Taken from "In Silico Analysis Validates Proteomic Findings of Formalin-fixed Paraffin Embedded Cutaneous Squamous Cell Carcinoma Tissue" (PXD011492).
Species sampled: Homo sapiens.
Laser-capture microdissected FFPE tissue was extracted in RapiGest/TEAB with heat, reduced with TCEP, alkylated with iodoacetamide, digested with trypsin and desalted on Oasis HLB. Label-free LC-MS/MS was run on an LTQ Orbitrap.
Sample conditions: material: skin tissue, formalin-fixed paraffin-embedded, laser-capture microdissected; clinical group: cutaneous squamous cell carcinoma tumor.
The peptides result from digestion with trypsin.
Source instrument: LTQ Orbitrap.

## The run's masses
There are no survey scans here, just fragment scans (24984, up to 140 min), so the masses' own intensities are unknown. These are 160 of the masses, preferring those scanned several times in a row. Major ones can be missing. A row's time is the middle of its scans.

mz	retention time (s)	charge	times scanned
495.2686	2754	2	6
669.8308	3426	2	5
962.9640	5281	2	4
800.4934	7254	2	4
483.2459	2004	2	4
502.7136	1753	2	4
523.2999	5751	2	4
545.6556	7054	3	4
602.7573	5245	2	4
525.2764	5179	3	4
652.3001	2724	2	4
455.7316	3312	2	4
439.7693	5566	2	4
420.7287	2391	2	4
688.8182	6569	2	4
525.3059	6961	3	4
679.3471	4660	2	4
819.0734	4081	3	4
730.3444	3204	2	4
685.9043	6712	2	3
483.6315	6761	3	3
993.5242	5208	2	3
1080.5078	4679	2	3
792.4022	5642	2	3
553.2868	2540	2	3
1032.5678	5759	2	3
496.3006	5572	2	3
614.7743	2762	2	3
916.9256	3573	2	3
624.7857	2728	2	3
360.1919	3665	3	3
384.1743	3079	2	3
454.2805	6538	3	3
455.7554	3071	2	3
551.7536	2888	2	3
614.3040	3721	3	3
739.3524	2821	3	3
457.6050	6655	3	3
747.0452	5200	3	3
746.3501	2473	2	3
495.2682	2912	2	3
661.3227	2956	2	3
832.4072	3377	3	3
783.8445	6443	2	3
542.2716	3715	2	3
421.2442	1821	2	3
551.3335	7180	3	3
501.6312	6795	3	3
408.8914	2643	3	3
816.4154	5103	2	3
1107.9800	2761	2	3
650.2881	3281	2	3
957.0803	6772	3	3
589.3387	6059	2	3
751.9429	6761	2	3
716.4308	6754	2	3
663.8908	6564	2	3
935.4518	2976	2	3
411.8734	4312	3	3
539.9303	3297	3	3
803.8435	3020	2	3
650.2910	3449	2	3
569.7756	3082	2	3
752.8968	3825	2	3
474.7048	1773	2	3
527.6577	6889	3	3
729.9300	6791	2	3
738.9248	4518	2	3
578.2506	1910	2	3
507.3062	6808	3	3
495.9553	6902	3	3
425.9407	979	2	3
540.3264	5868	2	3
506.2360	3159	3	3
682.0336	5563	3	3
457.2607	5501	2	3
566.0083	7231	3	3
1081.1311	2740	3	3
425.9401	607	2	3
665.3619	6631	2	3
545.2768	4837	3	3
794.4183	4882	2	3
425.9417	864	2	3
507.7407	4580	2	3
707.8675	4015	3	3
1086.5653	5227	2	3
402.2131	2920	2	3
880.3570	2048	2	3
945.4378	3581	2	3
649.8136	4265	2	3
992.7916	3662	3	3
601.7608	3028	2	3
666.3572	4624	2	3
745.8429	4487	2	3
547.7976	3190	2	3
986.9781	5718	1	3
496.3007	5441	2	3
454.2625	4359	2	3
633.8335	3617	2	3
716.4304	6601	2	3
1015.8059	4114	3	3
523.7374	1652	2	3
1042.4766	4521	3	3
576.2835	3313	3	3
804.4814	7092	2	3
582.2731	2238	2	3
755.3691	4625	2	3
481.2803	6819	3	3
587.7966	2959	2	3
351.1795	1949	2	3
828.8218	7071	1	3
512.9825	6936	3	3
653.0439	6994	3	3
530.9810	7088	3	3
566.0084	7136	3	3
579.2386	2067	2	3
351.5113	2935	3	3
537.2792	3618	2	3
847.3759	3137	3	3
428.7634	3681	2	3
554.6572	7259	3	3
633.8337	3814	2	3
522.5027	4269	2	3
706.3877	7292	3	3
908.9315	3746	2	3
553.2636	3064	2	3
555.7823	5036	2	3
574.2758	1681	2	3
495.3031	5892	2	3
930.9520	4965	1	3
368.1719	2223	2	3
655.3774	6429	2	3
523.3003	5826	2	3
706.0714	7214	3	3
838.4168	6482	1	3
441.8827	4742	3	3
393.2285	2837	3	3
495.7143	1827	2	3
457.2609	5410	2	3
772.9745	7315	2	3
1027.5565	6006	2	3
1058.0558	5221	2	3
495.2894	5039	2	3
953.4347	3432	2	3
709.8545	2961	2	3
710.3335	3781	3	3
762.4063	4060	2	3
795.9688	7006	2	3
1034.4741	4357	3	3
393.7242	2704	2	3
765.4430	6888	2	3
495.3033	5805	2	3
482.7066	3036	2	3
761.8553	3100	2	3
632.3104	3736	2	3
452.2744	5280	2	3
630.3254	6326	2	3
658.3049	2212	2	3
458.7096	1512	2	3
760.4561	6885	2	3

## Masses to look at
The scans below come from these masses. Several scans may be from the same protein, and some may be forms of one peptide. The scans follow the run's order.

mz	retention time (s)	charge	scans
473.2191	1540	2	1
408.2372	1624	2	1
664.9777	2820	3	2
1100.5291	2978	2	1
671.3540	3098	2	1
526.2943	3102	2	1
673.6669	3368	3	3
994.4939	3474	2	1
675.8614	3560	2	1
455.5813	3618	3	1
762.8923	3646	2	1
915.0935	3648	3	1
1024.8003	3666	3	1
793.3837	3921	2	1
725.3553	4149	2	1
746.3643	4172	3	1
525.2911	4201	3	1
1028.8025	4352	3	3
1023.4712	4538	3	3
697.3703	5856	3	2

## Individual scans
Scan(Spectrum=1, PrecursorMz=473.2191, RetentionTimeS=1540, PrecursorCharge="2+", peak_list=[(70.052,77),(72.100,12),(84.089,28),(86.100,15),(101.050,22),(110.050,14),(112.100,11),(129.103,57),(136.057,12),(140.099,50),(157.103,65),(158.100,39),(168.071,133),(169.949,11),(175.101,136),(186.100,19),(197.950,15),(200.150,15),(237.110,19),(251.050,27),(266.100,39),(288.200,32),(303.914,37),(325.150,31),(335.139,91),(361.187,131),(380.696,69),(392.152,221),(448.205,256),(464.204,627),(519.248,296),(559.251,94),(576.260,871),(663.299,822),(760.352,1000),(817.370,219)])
Possible sequences: {"QGPSGASGER": "secure, 99%"}
Source protein: Collagen alpha-1(I) chain (COL1A1, P02452)
Identified fragments:
mz,ion
448.205,y4+
519.248,y5+
559.251,y6-NH3+
576.260,y6+
663.299,y7+
760.352,y8+
817.370,y9+

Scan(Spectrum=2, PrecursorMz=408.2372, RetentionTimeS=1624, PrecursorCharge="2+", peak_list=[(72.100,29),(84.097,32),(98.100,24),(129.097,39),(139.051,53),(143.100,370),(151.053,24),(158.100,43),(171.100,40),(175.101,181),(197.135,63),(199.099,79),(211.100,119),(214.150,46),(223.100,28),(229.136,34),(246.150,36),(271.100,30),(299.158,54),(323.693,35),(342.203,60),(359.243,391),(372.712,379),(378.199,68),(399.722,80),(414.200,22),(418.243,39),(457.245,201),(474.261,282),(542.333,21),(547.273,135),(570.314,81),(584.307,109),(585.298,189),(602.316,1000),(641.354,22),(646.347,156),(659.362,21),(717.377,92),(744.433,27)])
Possible sequences: {"AK[+14.0157]QDLAR": "probable, 90%"}
Source protein: Keratin, type II cytoskeletal 6A (KRT6A, P02538) (or a close relative)
Identified fragments:
mz,ion
214.150,b2+
246.150,y2+
342.203,b3+
359.243,y3+
372.712,y6++
399.722,parent-NH3++
457.245,b4+
474.261,y4+
570.314,b5+
584.307,y5-H2O+
585.298,y5-NH3+
602.316,y5+
641.354,b6+
744.433,y6+

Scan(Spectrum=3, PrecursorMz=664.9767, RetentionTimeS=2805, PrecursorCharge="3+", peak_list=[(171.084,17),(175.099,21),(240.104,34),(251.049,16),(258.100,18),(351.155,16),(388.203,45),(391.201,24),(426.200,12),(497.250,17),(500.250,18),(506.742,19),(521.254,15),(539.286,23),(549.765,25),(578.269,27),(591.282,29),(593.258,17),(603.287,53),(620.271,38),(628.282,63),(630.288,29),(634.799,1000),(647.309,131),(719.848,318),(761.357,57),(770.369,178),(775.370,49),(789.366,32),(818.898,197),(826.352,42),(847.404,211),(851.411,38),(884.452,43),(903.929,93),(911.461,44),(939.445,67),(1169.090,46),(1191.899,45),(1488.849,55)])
Possible sequences: {"GEP[+15.9949]GPTGLP[+15.9949]GPP[+15.9949]GERGGP[+15.9949]GSR": "outside chance, 35%", "something else": "favoured, 65%"}
Source protein: Collagen alpha-1(I) chain (COL1A1, P02452), if the peptide is right
Identified fragments:
mz,ion
549.765,y11++
578.269,y12++
634.799,y13++
719.848,y15++
761.357,y16-H2O++
770.369,y16++
818.898,y17++
847.404,y18++
903.929,y19++

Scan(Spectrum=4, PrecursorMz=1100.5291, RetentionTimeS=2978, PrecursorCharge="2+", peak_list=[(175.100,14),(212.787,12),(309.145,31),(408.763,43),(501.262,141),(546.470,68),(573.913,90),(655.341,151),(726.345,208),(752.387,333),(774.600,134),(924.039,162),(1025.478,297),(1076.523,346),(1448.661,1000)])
Possible sequences: {"GETGPAGRP[+15.9949]GEVGPP[+15.9949]GPPGPAGEK": "outside chance, 35%", "something else": "favoured, 65%"}
Source protein: Collagen alpha-1(I) chain (COL1A1, P02452), if the peptide is right
Identified fragments:
mz,ion
501.262,y5+
655.341,y7+
726.345,b8+
752.387,y8+
1076.523,y12+
1448.661,b16+

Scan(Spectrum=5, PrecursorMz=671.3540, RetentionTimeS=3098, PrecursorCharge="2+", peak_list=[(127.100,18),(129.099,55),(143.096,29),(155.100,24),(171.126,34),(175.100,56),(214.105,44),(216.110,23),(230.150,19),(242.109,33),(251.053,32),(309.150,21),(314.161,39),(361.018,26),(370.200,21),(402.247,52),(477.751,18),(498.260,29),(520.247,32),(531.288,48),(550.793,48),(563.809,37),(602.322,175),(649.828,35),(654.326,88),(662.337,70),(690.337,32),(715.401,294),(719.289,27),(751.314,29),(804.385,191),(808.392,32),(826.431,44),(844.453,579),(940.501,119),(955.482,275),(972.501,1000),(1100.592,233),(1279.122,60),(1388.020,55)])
Possible sequences: {"[+26.0157]-NTKQEIAEINR": "probable, 85%", "something else": "outside chance, 15%"}
Source protein: Keratin, type II cytoskeletal 6A (KRT6A, P02538) (or a close relative)
Identified fragments:
mz,ion
230.150,int TK
242.109,b2+
314.161,b5++
370.200,b3+
402.247,y3+
477.751,y8-H2O++
498.260,b4+
531.288,y4+
550.793,y9++
602.322,y5+
662.337,parent-H2O++
715.401,y6+
826.431,y7-H2O+
844.453,y7+
955.482,y8-NH3+
972.501,y8+
1100.592,y9+

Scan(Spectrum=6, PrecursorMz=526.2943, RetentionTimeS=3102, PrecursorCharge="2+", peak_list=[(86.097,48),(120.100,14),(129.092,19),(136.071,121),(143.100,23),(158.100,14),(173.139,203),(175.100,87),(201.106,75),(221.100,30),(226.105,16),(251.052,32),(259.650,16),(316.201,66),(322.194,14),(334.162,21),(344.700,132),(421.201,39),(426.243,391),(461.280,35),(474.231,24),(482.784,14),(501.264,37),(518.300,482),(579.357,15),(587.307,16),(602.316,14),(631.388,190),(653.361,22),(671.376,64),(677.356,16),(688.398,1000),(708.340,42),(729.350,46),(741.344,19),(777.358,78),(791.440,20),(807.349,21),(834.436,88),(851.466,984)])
Possible sequences: {"SLYGLGGSK[+14.0157]R": "probable, 85%", "something else": "outside chance, 15%"}
Source protein: Keratin, type II cytoskeletal 6A (KRT6A, P02538) (or a close relative)
Identified fragments:
mz,ion
86.097,L/I immonium
259.650,y5++
316.201,y6++
344.700,y7++
421.201,b4+
426.243,y8++
461.280,y4+
482.784,y9++
518.300,y5+
631.388,y6+
671.376,y7-NH3+
688.398,y7+
834.436,y8-NH3+
851.466,y8+

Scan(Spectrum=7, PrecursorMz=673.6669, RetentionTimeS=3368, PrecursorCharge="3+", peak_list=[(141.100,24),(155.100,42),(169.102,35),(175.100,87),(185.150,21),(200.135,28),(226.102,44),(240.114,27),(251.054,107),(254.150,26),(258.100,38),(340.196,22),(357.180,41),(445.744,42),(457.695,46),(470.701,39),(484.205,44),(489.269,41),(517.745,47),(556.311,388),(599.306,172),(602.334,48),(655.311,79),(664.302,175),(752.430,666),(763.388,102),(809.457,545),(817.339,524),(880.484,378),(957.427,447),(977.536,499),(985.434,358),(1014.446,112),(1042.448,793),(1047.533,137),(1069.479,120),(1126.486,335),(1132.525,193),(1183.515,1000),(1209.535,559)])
Possible sequences: unknown

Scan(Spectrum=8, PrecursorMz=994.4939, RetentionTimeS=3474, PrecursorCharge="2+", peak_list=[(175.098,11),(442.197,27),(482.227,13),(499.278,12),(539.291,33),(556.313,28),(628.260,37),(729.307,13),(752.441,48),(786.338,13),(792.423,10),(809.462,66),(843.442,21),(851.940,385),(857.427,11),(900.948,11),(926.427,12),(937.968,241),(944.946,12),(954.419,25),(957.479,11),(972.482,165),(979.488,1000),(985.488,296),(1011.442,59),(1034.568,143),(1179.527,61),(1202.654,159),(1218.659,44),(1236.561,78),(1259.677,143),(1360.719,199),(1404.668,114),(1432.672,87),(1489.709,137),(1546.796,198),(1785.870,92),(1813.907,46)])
Possible sequences: {"[+26.0157]-SGDRGETGPAGPAGPVGPVGAR": "favoured, 75%", "something else": "outside chance, 25%"}
Source protein: Collagen alpha-1(I) chain (COL1A1, P02452), if the peptide is right
Identified fragments:
mz,ion
442.197,b4+
539.291,y6-NH3+
556.313,y6+
628.260,b6+
729.307,b7+
752.441,y8+
786.338,b8+
792.423,y9-NH3+
809.462,y9+
843.442,y19-NH3++
851.940,y19++
900.948,y20-NH3++
926.427,a10+
937.968,y21++
954.419,b10+
985.488,parent-H2O++
1011.442,b11+
1034.568,y12+
1179.527,b13+
1202.654,y14+
1236.561,b14+
1259.677,y15+
1360.719,y16+
1404.668,a16+
1432.672,b16+
1489.709,b17+
1546.796,y18+
1785.870,a21+
1813.907,b21+

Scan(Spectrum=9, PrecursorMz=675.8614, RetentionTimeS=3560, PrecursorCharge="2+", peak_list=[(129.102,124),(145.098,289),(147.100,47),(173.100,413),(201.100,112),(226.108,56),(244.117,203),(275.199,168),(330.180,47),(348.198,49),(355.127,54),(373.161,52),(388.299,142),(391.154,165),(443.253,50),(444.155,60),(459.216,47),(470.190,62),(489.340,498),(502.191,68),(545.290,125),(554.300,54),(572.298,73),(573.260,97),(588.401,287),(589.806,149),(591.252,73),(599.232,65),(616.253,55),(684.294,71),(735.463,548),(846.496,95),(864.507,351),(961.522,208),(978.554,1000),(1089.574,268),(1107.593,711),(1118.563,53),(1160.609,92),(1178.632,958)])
Possible sequences: {"TAAENEFVTLKK": "secure, 99%"}
Source protein: Keratin, type II cytoskeletal 6A (KRT6A, P02538) (or a close relative)
Identified fragments:
mz,ion
129.102,y1-H2O+
145.098,a2+
470.190,b5-NH3+
489.340,y4+
545.290,y9-H2O++
554.300,y9++
588.401,y5+
599.232,b6-NH3+
616.253,b6+
735.463,y6+
846.496,y7-H2O+
864.507,y7+
961.522,y8-NH3+
978.554,y8+
1089.574,y9-H2O+
1107.593,y9+
1160.609,y10-H2O+
1178.632,y10+

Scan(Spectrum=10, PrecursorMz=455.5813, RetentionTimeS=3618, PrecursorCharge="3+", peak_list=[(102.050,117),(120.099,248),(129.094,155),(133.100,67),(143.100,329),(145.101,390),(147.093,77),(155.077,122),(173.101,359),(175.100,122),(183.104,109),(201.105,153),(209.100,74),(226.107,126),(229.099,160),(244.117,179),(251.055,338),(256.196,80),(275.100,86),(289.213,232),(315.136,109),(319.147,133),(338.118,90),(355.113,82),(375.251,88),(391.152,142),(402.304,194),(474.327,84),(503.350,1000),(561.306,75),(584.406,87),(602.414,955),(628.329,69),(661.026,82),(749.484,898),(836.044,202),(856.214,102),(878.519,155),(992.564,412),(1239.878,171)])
Compared with scan 9, the neutral mass is about 14.01 Da heavier. Shifted by that mass: scan 9's y4+ to 503.350, y5+ to 602.414, y6+ to 749.484, y7+ to 878.519, y8+ to 992.564.
Possible sequences: {"TAAENEFVTLK[+14.0157]K": "favoured, 80%", "TAAENEFVTLKK[+14.0157]": "outside chance, 10%"}
Source protein: Keratin, type II cytoskeletal 6A (KRT6A, P02538) (or a close relative)
Identified fragments, taking the likeliest candidate:
mz,ion
155.077,b2-H2O+
375.251,y6++
402.304,y3+
503.350,y4+
561.306,y9++
584.406,y5-H2O+
602.414,y5+
749.484,y6+
878.519,y7+
992.564,y8+

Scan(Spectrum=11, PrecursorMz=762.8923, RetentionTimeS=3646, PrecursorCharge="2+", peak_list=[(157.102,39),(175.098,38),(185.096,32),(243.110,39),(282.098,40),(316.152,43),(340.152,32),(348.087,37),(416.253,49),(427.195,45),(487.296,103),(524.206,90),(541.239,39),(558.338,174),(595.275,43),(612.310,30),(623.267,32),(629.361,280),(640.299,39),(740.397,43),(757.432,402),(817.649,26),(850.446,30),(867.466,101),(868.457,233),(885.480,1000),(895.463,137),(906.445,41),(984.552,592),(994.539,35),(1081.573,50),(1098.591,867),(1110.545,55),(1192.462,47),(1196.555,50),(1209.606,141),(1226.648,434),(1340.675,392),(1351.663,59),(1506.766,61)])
Possible sequences: {"SPNQNVQQAAAGALR": "secure, 99%"}
Source protein: Plakophilin-1 (PKP1, Q13835)
Identified fragments:
mz,ion
416.253,y4+
427.195,b4+
487.296,y5+
524.206,b5-NH3+
541.239,b5+
558.338,y6+
612.310,a6+
623.267,b6-NH3+
629.361,y7+
640.299,b6+
740.397,y8-NH3+
757.432,y8+
868.457,y9-NH3+
885.480,y9+
984.552,y10+
1081.573,y11-NH3+
1098.591,y11+
1209.606,y12-NH3+
1226.648,y12+
1340.675,y13+

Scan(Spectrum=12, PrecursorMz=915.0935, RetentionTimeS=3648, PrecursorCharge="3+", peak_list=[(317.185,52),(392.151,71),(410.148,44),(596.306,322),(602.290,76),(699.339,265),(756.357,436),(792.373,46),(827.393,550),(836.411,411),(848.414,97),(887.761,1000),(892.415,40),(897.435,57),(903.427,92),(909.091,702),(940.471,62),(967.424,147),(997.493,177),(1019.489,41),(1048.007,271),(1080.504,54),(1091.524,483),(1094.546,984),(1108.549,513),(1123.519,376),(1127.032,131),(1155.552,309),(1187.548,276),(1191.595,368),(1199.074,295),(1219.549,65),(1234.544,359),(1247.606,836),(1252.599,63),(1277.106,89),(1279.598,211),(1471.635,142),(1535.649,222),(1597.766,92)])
Possible sequences: {"QGPSGASGERGPP[+15.9949]GPM[+15.9949]GPPGLAGPPGESGR": "outside chance, 15%", "QGPSGASGERGPP[+15.9949]GP[+15.9949]MGPPGLAGPPGESGR": "outside chance, 10%", "QGPSGASGERGP[+15.9949]P[+15.9949]GPMGPPGLAGPPGESGR": "outside chance, 5%", "something else": "favoured, 70%"}
Source protein: Collagen alpha-1(I) chain (COL1A1, P02452), if the peptide is right
Identified fragments, taking the likeliest candidate:
mz,ion
596.306,y13++
602.290,y6+
699.339,y7+
756.357,y8+
827.393,y9+
909.091,parent-H2O+++
940.471,y10+
967.424,b11-NH3+
997.493,y11+
1091.524,y24-CH4SO++
1094.546,y12+
1123.519,y24++
1155.552,y26-CH4SO++
1187.548,y26++
1191.595,y13+
1234.544,b14-NH3+
1279.598,y28++
1535.649,b17-NH3+

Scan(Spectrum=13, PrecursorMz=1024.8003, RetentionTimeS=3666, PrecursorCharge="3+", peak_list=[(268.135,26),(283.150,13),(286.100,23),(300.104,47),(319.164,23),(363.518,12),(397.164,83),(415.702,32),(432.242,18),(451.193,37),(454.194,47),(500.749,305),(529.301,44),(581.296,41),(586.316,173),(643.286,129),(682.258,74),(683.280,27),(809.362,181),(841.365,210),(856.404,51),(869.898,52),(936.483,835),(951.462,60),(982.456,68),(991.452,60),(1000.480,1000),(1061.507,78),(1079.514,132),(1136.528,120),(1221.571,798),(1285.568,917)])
Possible sequences: {"GPQGLQGQQGGAGPTGPP[+15.9949]GEP[+15.9949]GDP[+15.9949]GPM[+15.9949]GPIGSR": "outside chance, 25%", "GPQGLQGQQGGAGPTGPP[+15.9949]GEP[+15.9949]GDP[+15.9949]GP[+15.9949]MGPIGSR": "outside chance, 10%", "something else": "favoured, 65%"}
Source protein: Collagen alpha-2(V) chain (COL5A2, P05997), if the peptide is right
Identified fragments, taking the likeliest candidate:
mz,ion
286.100,int P[+15.9949]GD
319.164,y3+
397.164,int PP[+15.9949]GE
415.702,y8++
500.749,y10++
529.301,y5+
581.296,b6+
586.316,y6+
643.286,y13++
841.365,y17++
936.483,y10-CH4SO+
951.462,b10+
982.456,y10-H2O+
991.452,b11-NH3+
1000.480,y10+
1061.507,b12-H2O+
1079.514,b12+
1136.528,b13+
1221.571,y13-CH4SO+
1285.568,y13+

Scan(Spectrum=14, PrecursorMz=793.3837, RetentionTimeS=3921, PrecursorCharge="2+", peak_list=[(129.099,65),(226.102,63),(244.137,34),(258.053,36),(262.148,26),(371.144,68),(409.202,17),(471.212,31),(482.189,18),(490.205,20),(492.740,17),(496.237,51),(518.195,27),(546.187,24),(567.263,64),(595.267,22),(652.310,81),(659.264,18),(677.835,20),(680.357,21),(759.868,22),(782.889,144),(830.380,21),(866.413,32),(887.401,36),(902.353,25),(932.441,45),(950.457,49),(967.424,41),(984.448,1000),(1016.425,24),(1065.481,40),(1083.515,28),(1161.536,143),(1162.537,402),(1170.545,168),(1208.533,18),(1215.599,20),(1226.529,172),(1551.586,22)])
Possible sequences: {"STGGISVPGP[+15.9949]M[+15.9949]GPSGPR": "outside chance, 10%", "STGGISVPGPM[+15.9949]GPSGP[+15.9949]R": "outside chance, 10%", "STGGISVPGPM[+15.9949]GP[+15.9949]SGPR": "outside chance, 10%", "something else": "favoured, 70%"}
Source protein: Collagen alpha-1(I) chain (COL1A1, P02452), if the peptide is right
Identified fragments, taking the likeliest candidate:
mz,ion
492.740,y10++
830.380,y8+
887.401,y9+
967.424,y10-NH3+
984.448,y10+
1083.515,y11+
1170.545,b13+

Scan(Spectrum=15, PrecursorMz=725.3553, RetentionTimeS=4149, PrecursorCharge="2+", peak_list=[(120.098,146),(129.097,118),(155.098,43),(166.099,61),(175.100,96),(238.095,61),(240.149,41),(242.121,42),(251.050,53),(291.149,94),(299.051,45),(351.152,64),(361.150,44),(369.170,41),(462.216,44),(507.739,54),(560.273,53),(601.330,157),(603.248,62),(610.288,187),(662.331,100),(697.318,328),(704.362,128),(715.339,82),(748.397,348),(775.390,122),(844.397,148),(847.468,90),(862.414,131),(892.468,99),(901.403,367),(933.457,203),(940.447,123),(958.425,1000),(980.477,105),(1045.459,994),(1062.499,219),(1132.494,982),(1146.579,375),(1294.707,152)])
Possible sequences: {"[+57.0215]-VM[+15.9949]GNQVFPEVTR": "uncertain, 40%", "something else": "uncertain, 60%"}
Source protein: Plakophilin-1 (PKP1, Q13835), if the peptide is right
Identified fragments:
mz,ion
361.150,b3+
601.330,y5+
603.248,b5+
748.397,y6+
847.468,y7+
1146.579,y10+

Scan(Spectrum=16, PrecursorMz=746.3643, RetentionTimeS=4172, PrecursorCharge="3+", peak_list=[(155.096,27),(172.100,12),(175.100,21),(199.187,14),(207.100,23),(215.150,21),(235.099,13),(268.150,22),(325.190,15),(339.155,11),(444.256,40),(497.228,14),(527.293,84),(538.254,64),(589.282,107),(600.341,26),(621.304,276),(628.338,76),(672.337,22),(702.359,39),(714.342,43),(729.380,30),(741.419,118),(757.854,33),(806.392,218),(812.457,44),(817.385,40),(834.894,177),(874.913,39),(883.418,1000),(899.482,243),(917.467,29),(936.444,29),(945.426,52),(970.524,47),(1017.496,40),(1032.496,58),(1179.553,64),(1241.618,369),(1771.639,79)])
Possible sequences: {"GFPGLPGPSGEPGK[+14.0157]QGPSGASGER": "uncertain, 40%", "something else": "uncertain, 60%"}
Source protein: Collagen alpha-1(I) chain (COL1A1, P02452), if the peptide is right
Identified fragments:
mz,ion
621.304,y13++
702.359,b15-NH3++
714.342,y15++
757.854,y16++
806.392,y17++
817.385,y9+
834.894,y18++
874.913,y19-NH3++
883.418,y19++
945.426,y10+
1241.618,y13+

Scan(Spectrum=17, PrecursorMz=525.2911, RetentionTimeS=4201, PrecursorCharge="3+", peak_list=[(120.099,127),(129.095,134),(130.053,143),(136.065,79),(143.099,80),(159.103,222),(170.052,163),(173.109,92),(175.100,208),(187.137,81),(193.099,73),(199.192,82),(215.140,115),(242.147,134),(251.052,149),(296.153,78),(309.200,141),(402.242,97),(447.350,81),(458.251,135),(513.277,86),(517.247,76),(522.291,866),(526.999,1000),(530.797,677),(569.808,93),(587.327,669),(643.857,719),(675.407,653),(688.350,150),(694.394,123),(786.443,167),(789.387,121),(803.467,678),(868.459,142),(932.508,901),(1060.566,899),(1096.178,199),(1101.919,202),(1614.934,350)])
Possible sequences: {"WTLLQEQGTK[+14.0157]TVR": "favoured, 80%", "something else": "outside chance, 20%"}
Source protein: Keratin, type II cytoskeletal 6A (KRT6A, P02538) (or a close relative), if the peptide is right
Identified fragments:
mz,ion
215.140,int TL
242.147,int LQ
402.242,y7++
458.251,y8-NH3++
587.327,y10++
675.407,y6+
694.394,y12++
786.443,y7-NH3+
803.467,y7+
932.508,y8+
1060.566,y9+

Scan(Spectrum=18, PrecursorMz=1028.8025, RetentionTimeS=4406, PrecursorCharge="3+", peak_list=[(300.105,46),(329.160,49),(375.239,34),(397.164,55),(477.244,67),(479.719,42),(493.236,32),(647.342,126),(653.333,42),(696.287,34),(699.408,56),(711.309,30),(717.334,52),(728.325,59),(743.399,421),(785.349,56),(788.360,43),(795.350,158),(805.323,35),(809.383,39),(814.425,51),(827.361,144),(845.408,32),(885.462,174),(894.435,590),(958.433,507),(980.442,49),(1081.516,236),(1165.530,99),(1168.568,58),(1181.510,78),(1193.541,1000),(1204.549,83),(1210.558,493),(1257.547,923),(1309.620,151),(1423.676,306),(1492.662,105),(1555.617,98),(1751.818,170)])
Possible sequences: {"GLPGPPGAP[+15.9949]GPQGFQGPP[+15.9949]GEP[+15.9949]GEP[+15.9949]GASGPM[+15.9949]GPR": "outside chance, 35%", "something else": "favoured, 65%"}
Source protein: Collagen alpha-1(I) chain (COL1A1, P02452), if the peptide is right
Identified fragments:
mz,ion
477.244,int PGPPGA
479.719,y10++
493.236,int PPGAP[+15.9949]G
647.342,b8+
653.333,y7-CH4SO+
717.334,y7+
788.360,y8+
827.361,y17++
845.408,y9+
894.435,y10-CH4SO+
958.433,y10+
1081.516,b13-H2O+
1193.541,y13-CH4SO+
1257.547,y13+
1492.662,y16-CH4SO+

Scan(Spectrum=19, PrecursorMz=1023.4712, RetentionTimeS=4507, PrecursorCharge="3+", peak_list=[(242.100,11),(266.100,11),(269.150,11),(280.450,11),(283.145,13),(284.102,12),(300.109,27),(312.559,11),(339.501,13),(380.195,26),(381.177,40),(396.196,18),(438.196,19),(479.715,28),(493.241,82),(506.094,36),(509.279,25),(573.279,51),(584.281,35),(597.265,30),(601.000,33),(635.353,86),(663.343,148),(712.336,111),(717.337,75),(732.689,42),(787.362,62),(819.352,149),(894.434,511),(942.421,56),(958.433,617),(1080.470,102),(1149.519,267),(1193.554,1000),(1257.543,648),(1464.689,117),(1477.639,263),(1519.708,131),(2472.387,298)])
Possible sequences: {"GLP[+15.9949]GPPGAPGPQGFQGPPGEP[+15.9949]GEP[+15.9949]GASGPM[+15.9949]GPR": "outside chance, 15%", "GLPGPP[+15.9949]GAPGPQGFQGPPGEP[+15.9949]GEP[+15.9949]GASGPM[+15.9949]GPR": "outside chance, 15%", "something else": "favoured, 70%"}
Source protein: Collagen alpha-1(I) chain (COL1A1, P02452), if the peptide is right
Identified fragments, taking the likeliest candidate:
mz,ion
381.177,int PPGE
479.715,y10++
509.279,y5-CH4SO+
573.279,y5+
584.281,int PGPQGF
663.343,b8+
717.337,y7+
787.362,y17-CH4SO++
819.352,y17++
894.434,y10-CH4SO+
958.433,y10+
1257.543,y13+

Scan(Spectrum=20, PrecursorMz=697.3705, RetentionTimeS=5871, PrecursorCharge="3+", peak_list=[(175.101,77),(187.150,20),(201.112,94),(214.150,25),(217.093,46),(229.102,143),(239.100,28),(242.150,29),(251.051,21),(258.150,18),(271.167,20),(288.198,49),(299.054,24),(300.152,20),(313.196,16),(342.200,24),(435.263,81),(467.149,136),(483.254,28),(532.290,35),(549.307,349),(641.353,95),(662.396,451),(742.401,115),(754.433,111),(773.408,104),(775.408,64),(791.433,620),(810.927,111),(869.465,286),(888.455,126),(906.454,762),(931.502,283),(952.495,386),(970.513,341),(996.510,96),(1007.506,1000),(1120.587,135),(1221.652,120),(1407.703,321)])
Possible sequences: {"VELQAK[+14.0157]ADTLTDEINFLR": "probable, 90%"}
Source protein: Keratin, type II cytoskeletal 6A (KRT6A, P02538) (or a close relative)
Identified fragments:
mz,ion
242.150,int LQ
288.198,y2+
342.200,b3+
435.263,y3+
532.290,y4-NH3+
549.307,y4+
662.396,y5+
754.433,b7+
775.408,y13++
791.433,y6+
810.927,y14++
869.465,b8+
888.455,y7-H2O+
906.454,y7+
931.502,y16++
952.495,b9-H2O+
970.513,b9+
1007.506,y8+
1120.587,y9+
1221.652,y10+
1407.703,y12+

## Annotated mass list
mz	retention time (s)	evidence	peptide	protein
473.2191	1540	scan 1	QGPSGASGER	COL1A1
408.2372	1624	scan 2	AK[+14.0157]QDLAR	KRT6A (or a close relative)
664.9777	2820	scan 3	GEP[+15.9949]GPTGLP[+15.9949]GPP[+15.9949]GERGGP[+15.9949]GSR (only a guess)	COL1A1, if the peptide is right
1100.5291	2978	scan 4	GETGPAGRP[+15.9949]GEVGPP[+15.9949]GPPGPAGEK (only a guess)	COL1A1, if the peptide is right
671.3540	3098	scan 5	[+26.0157]-NTKQEIAEINR	KRT6A (or a close relative)
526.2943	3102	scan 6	SLYGLGGSK[+14.0157]R	KRT6A (or a close relative)
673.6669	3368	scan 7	not assigned	-
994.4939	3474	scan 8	[+26.0157]-SGDRGETGPAGPAGPVGPVGAR (uncertain)	COL1A1, if the peptide is right
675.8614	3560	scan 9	TAAENEFVTLKK	KRT6A (or a close relative)
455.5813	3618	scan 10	TAAENEFVTLK[+14.0157]K (site uncertain)	KRT6A (or a close relative)
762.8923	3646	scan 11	SPNQNVQQAAAGALR	PKP1
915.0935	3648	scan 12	QGPSGASGERGPP[+15.9949]GPM[+15.9949]GPPGLAGPPGESGR (only a guess)	COL1A1, if the peptide is right
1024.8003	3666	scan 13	GPQGLQGQQGGAGPTGPP[+15.9949]GEP[+15.9949]GDP[+15.9949]GPM[+15.9949]GPIGSR (only a guess)	COL5A2, if the peptide is right
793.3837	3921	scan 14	STGGISVPGP[+15.9949]M[+15.9949]GPSGPR (only a guess)	COL1A1, if the peptide is right
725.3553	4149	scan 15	[+57.0215]-VM[+15.9949]GNQVFPEVTR (only a guess)	PKP1, if the peptide is right
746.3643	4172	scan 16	GFPGLPGPSGEPGK[+14.0157]QGPSGASGER (only a guess)	COL1A1, if the peptide is right
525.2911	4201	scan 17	WTLLQEQGTK[+14.0157]TVR (uncertain)	KRT6A (or a close relative), if the peptide is right
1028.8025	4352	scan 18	GLPGPPGAP[+15.9949]GPQGFQGPP[+15.9949]GEP[+15.9949]GEP[+15.9949]GASGPM[+15.9949]GPR (only a guess)	COL1A1, if the peptide is right
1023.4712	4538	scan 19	GLP[+15.9949]GPPGAPGPQGFQGPPGEP[+15.9949]GEP[+15.9949]GASGPM[+15.9949]GPR (only a guess)	COL1A1, if the peptide is right
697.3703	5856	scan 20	VELQAK[+14.0157]ADTLTDEINFLR	KRT6A (or a close relative)

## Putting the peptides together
- Scans 2, 5, 6, 9, 10 and 20: 5 peptides of Keratin, type II cytoskeletal 6A (KRT6A, P02538). These scans cover residues 60-69, 261-272, 282-299, 376-386 and 437-443 of its 564 residues. Each could also come from a close relative. Scan 17 may belong here too.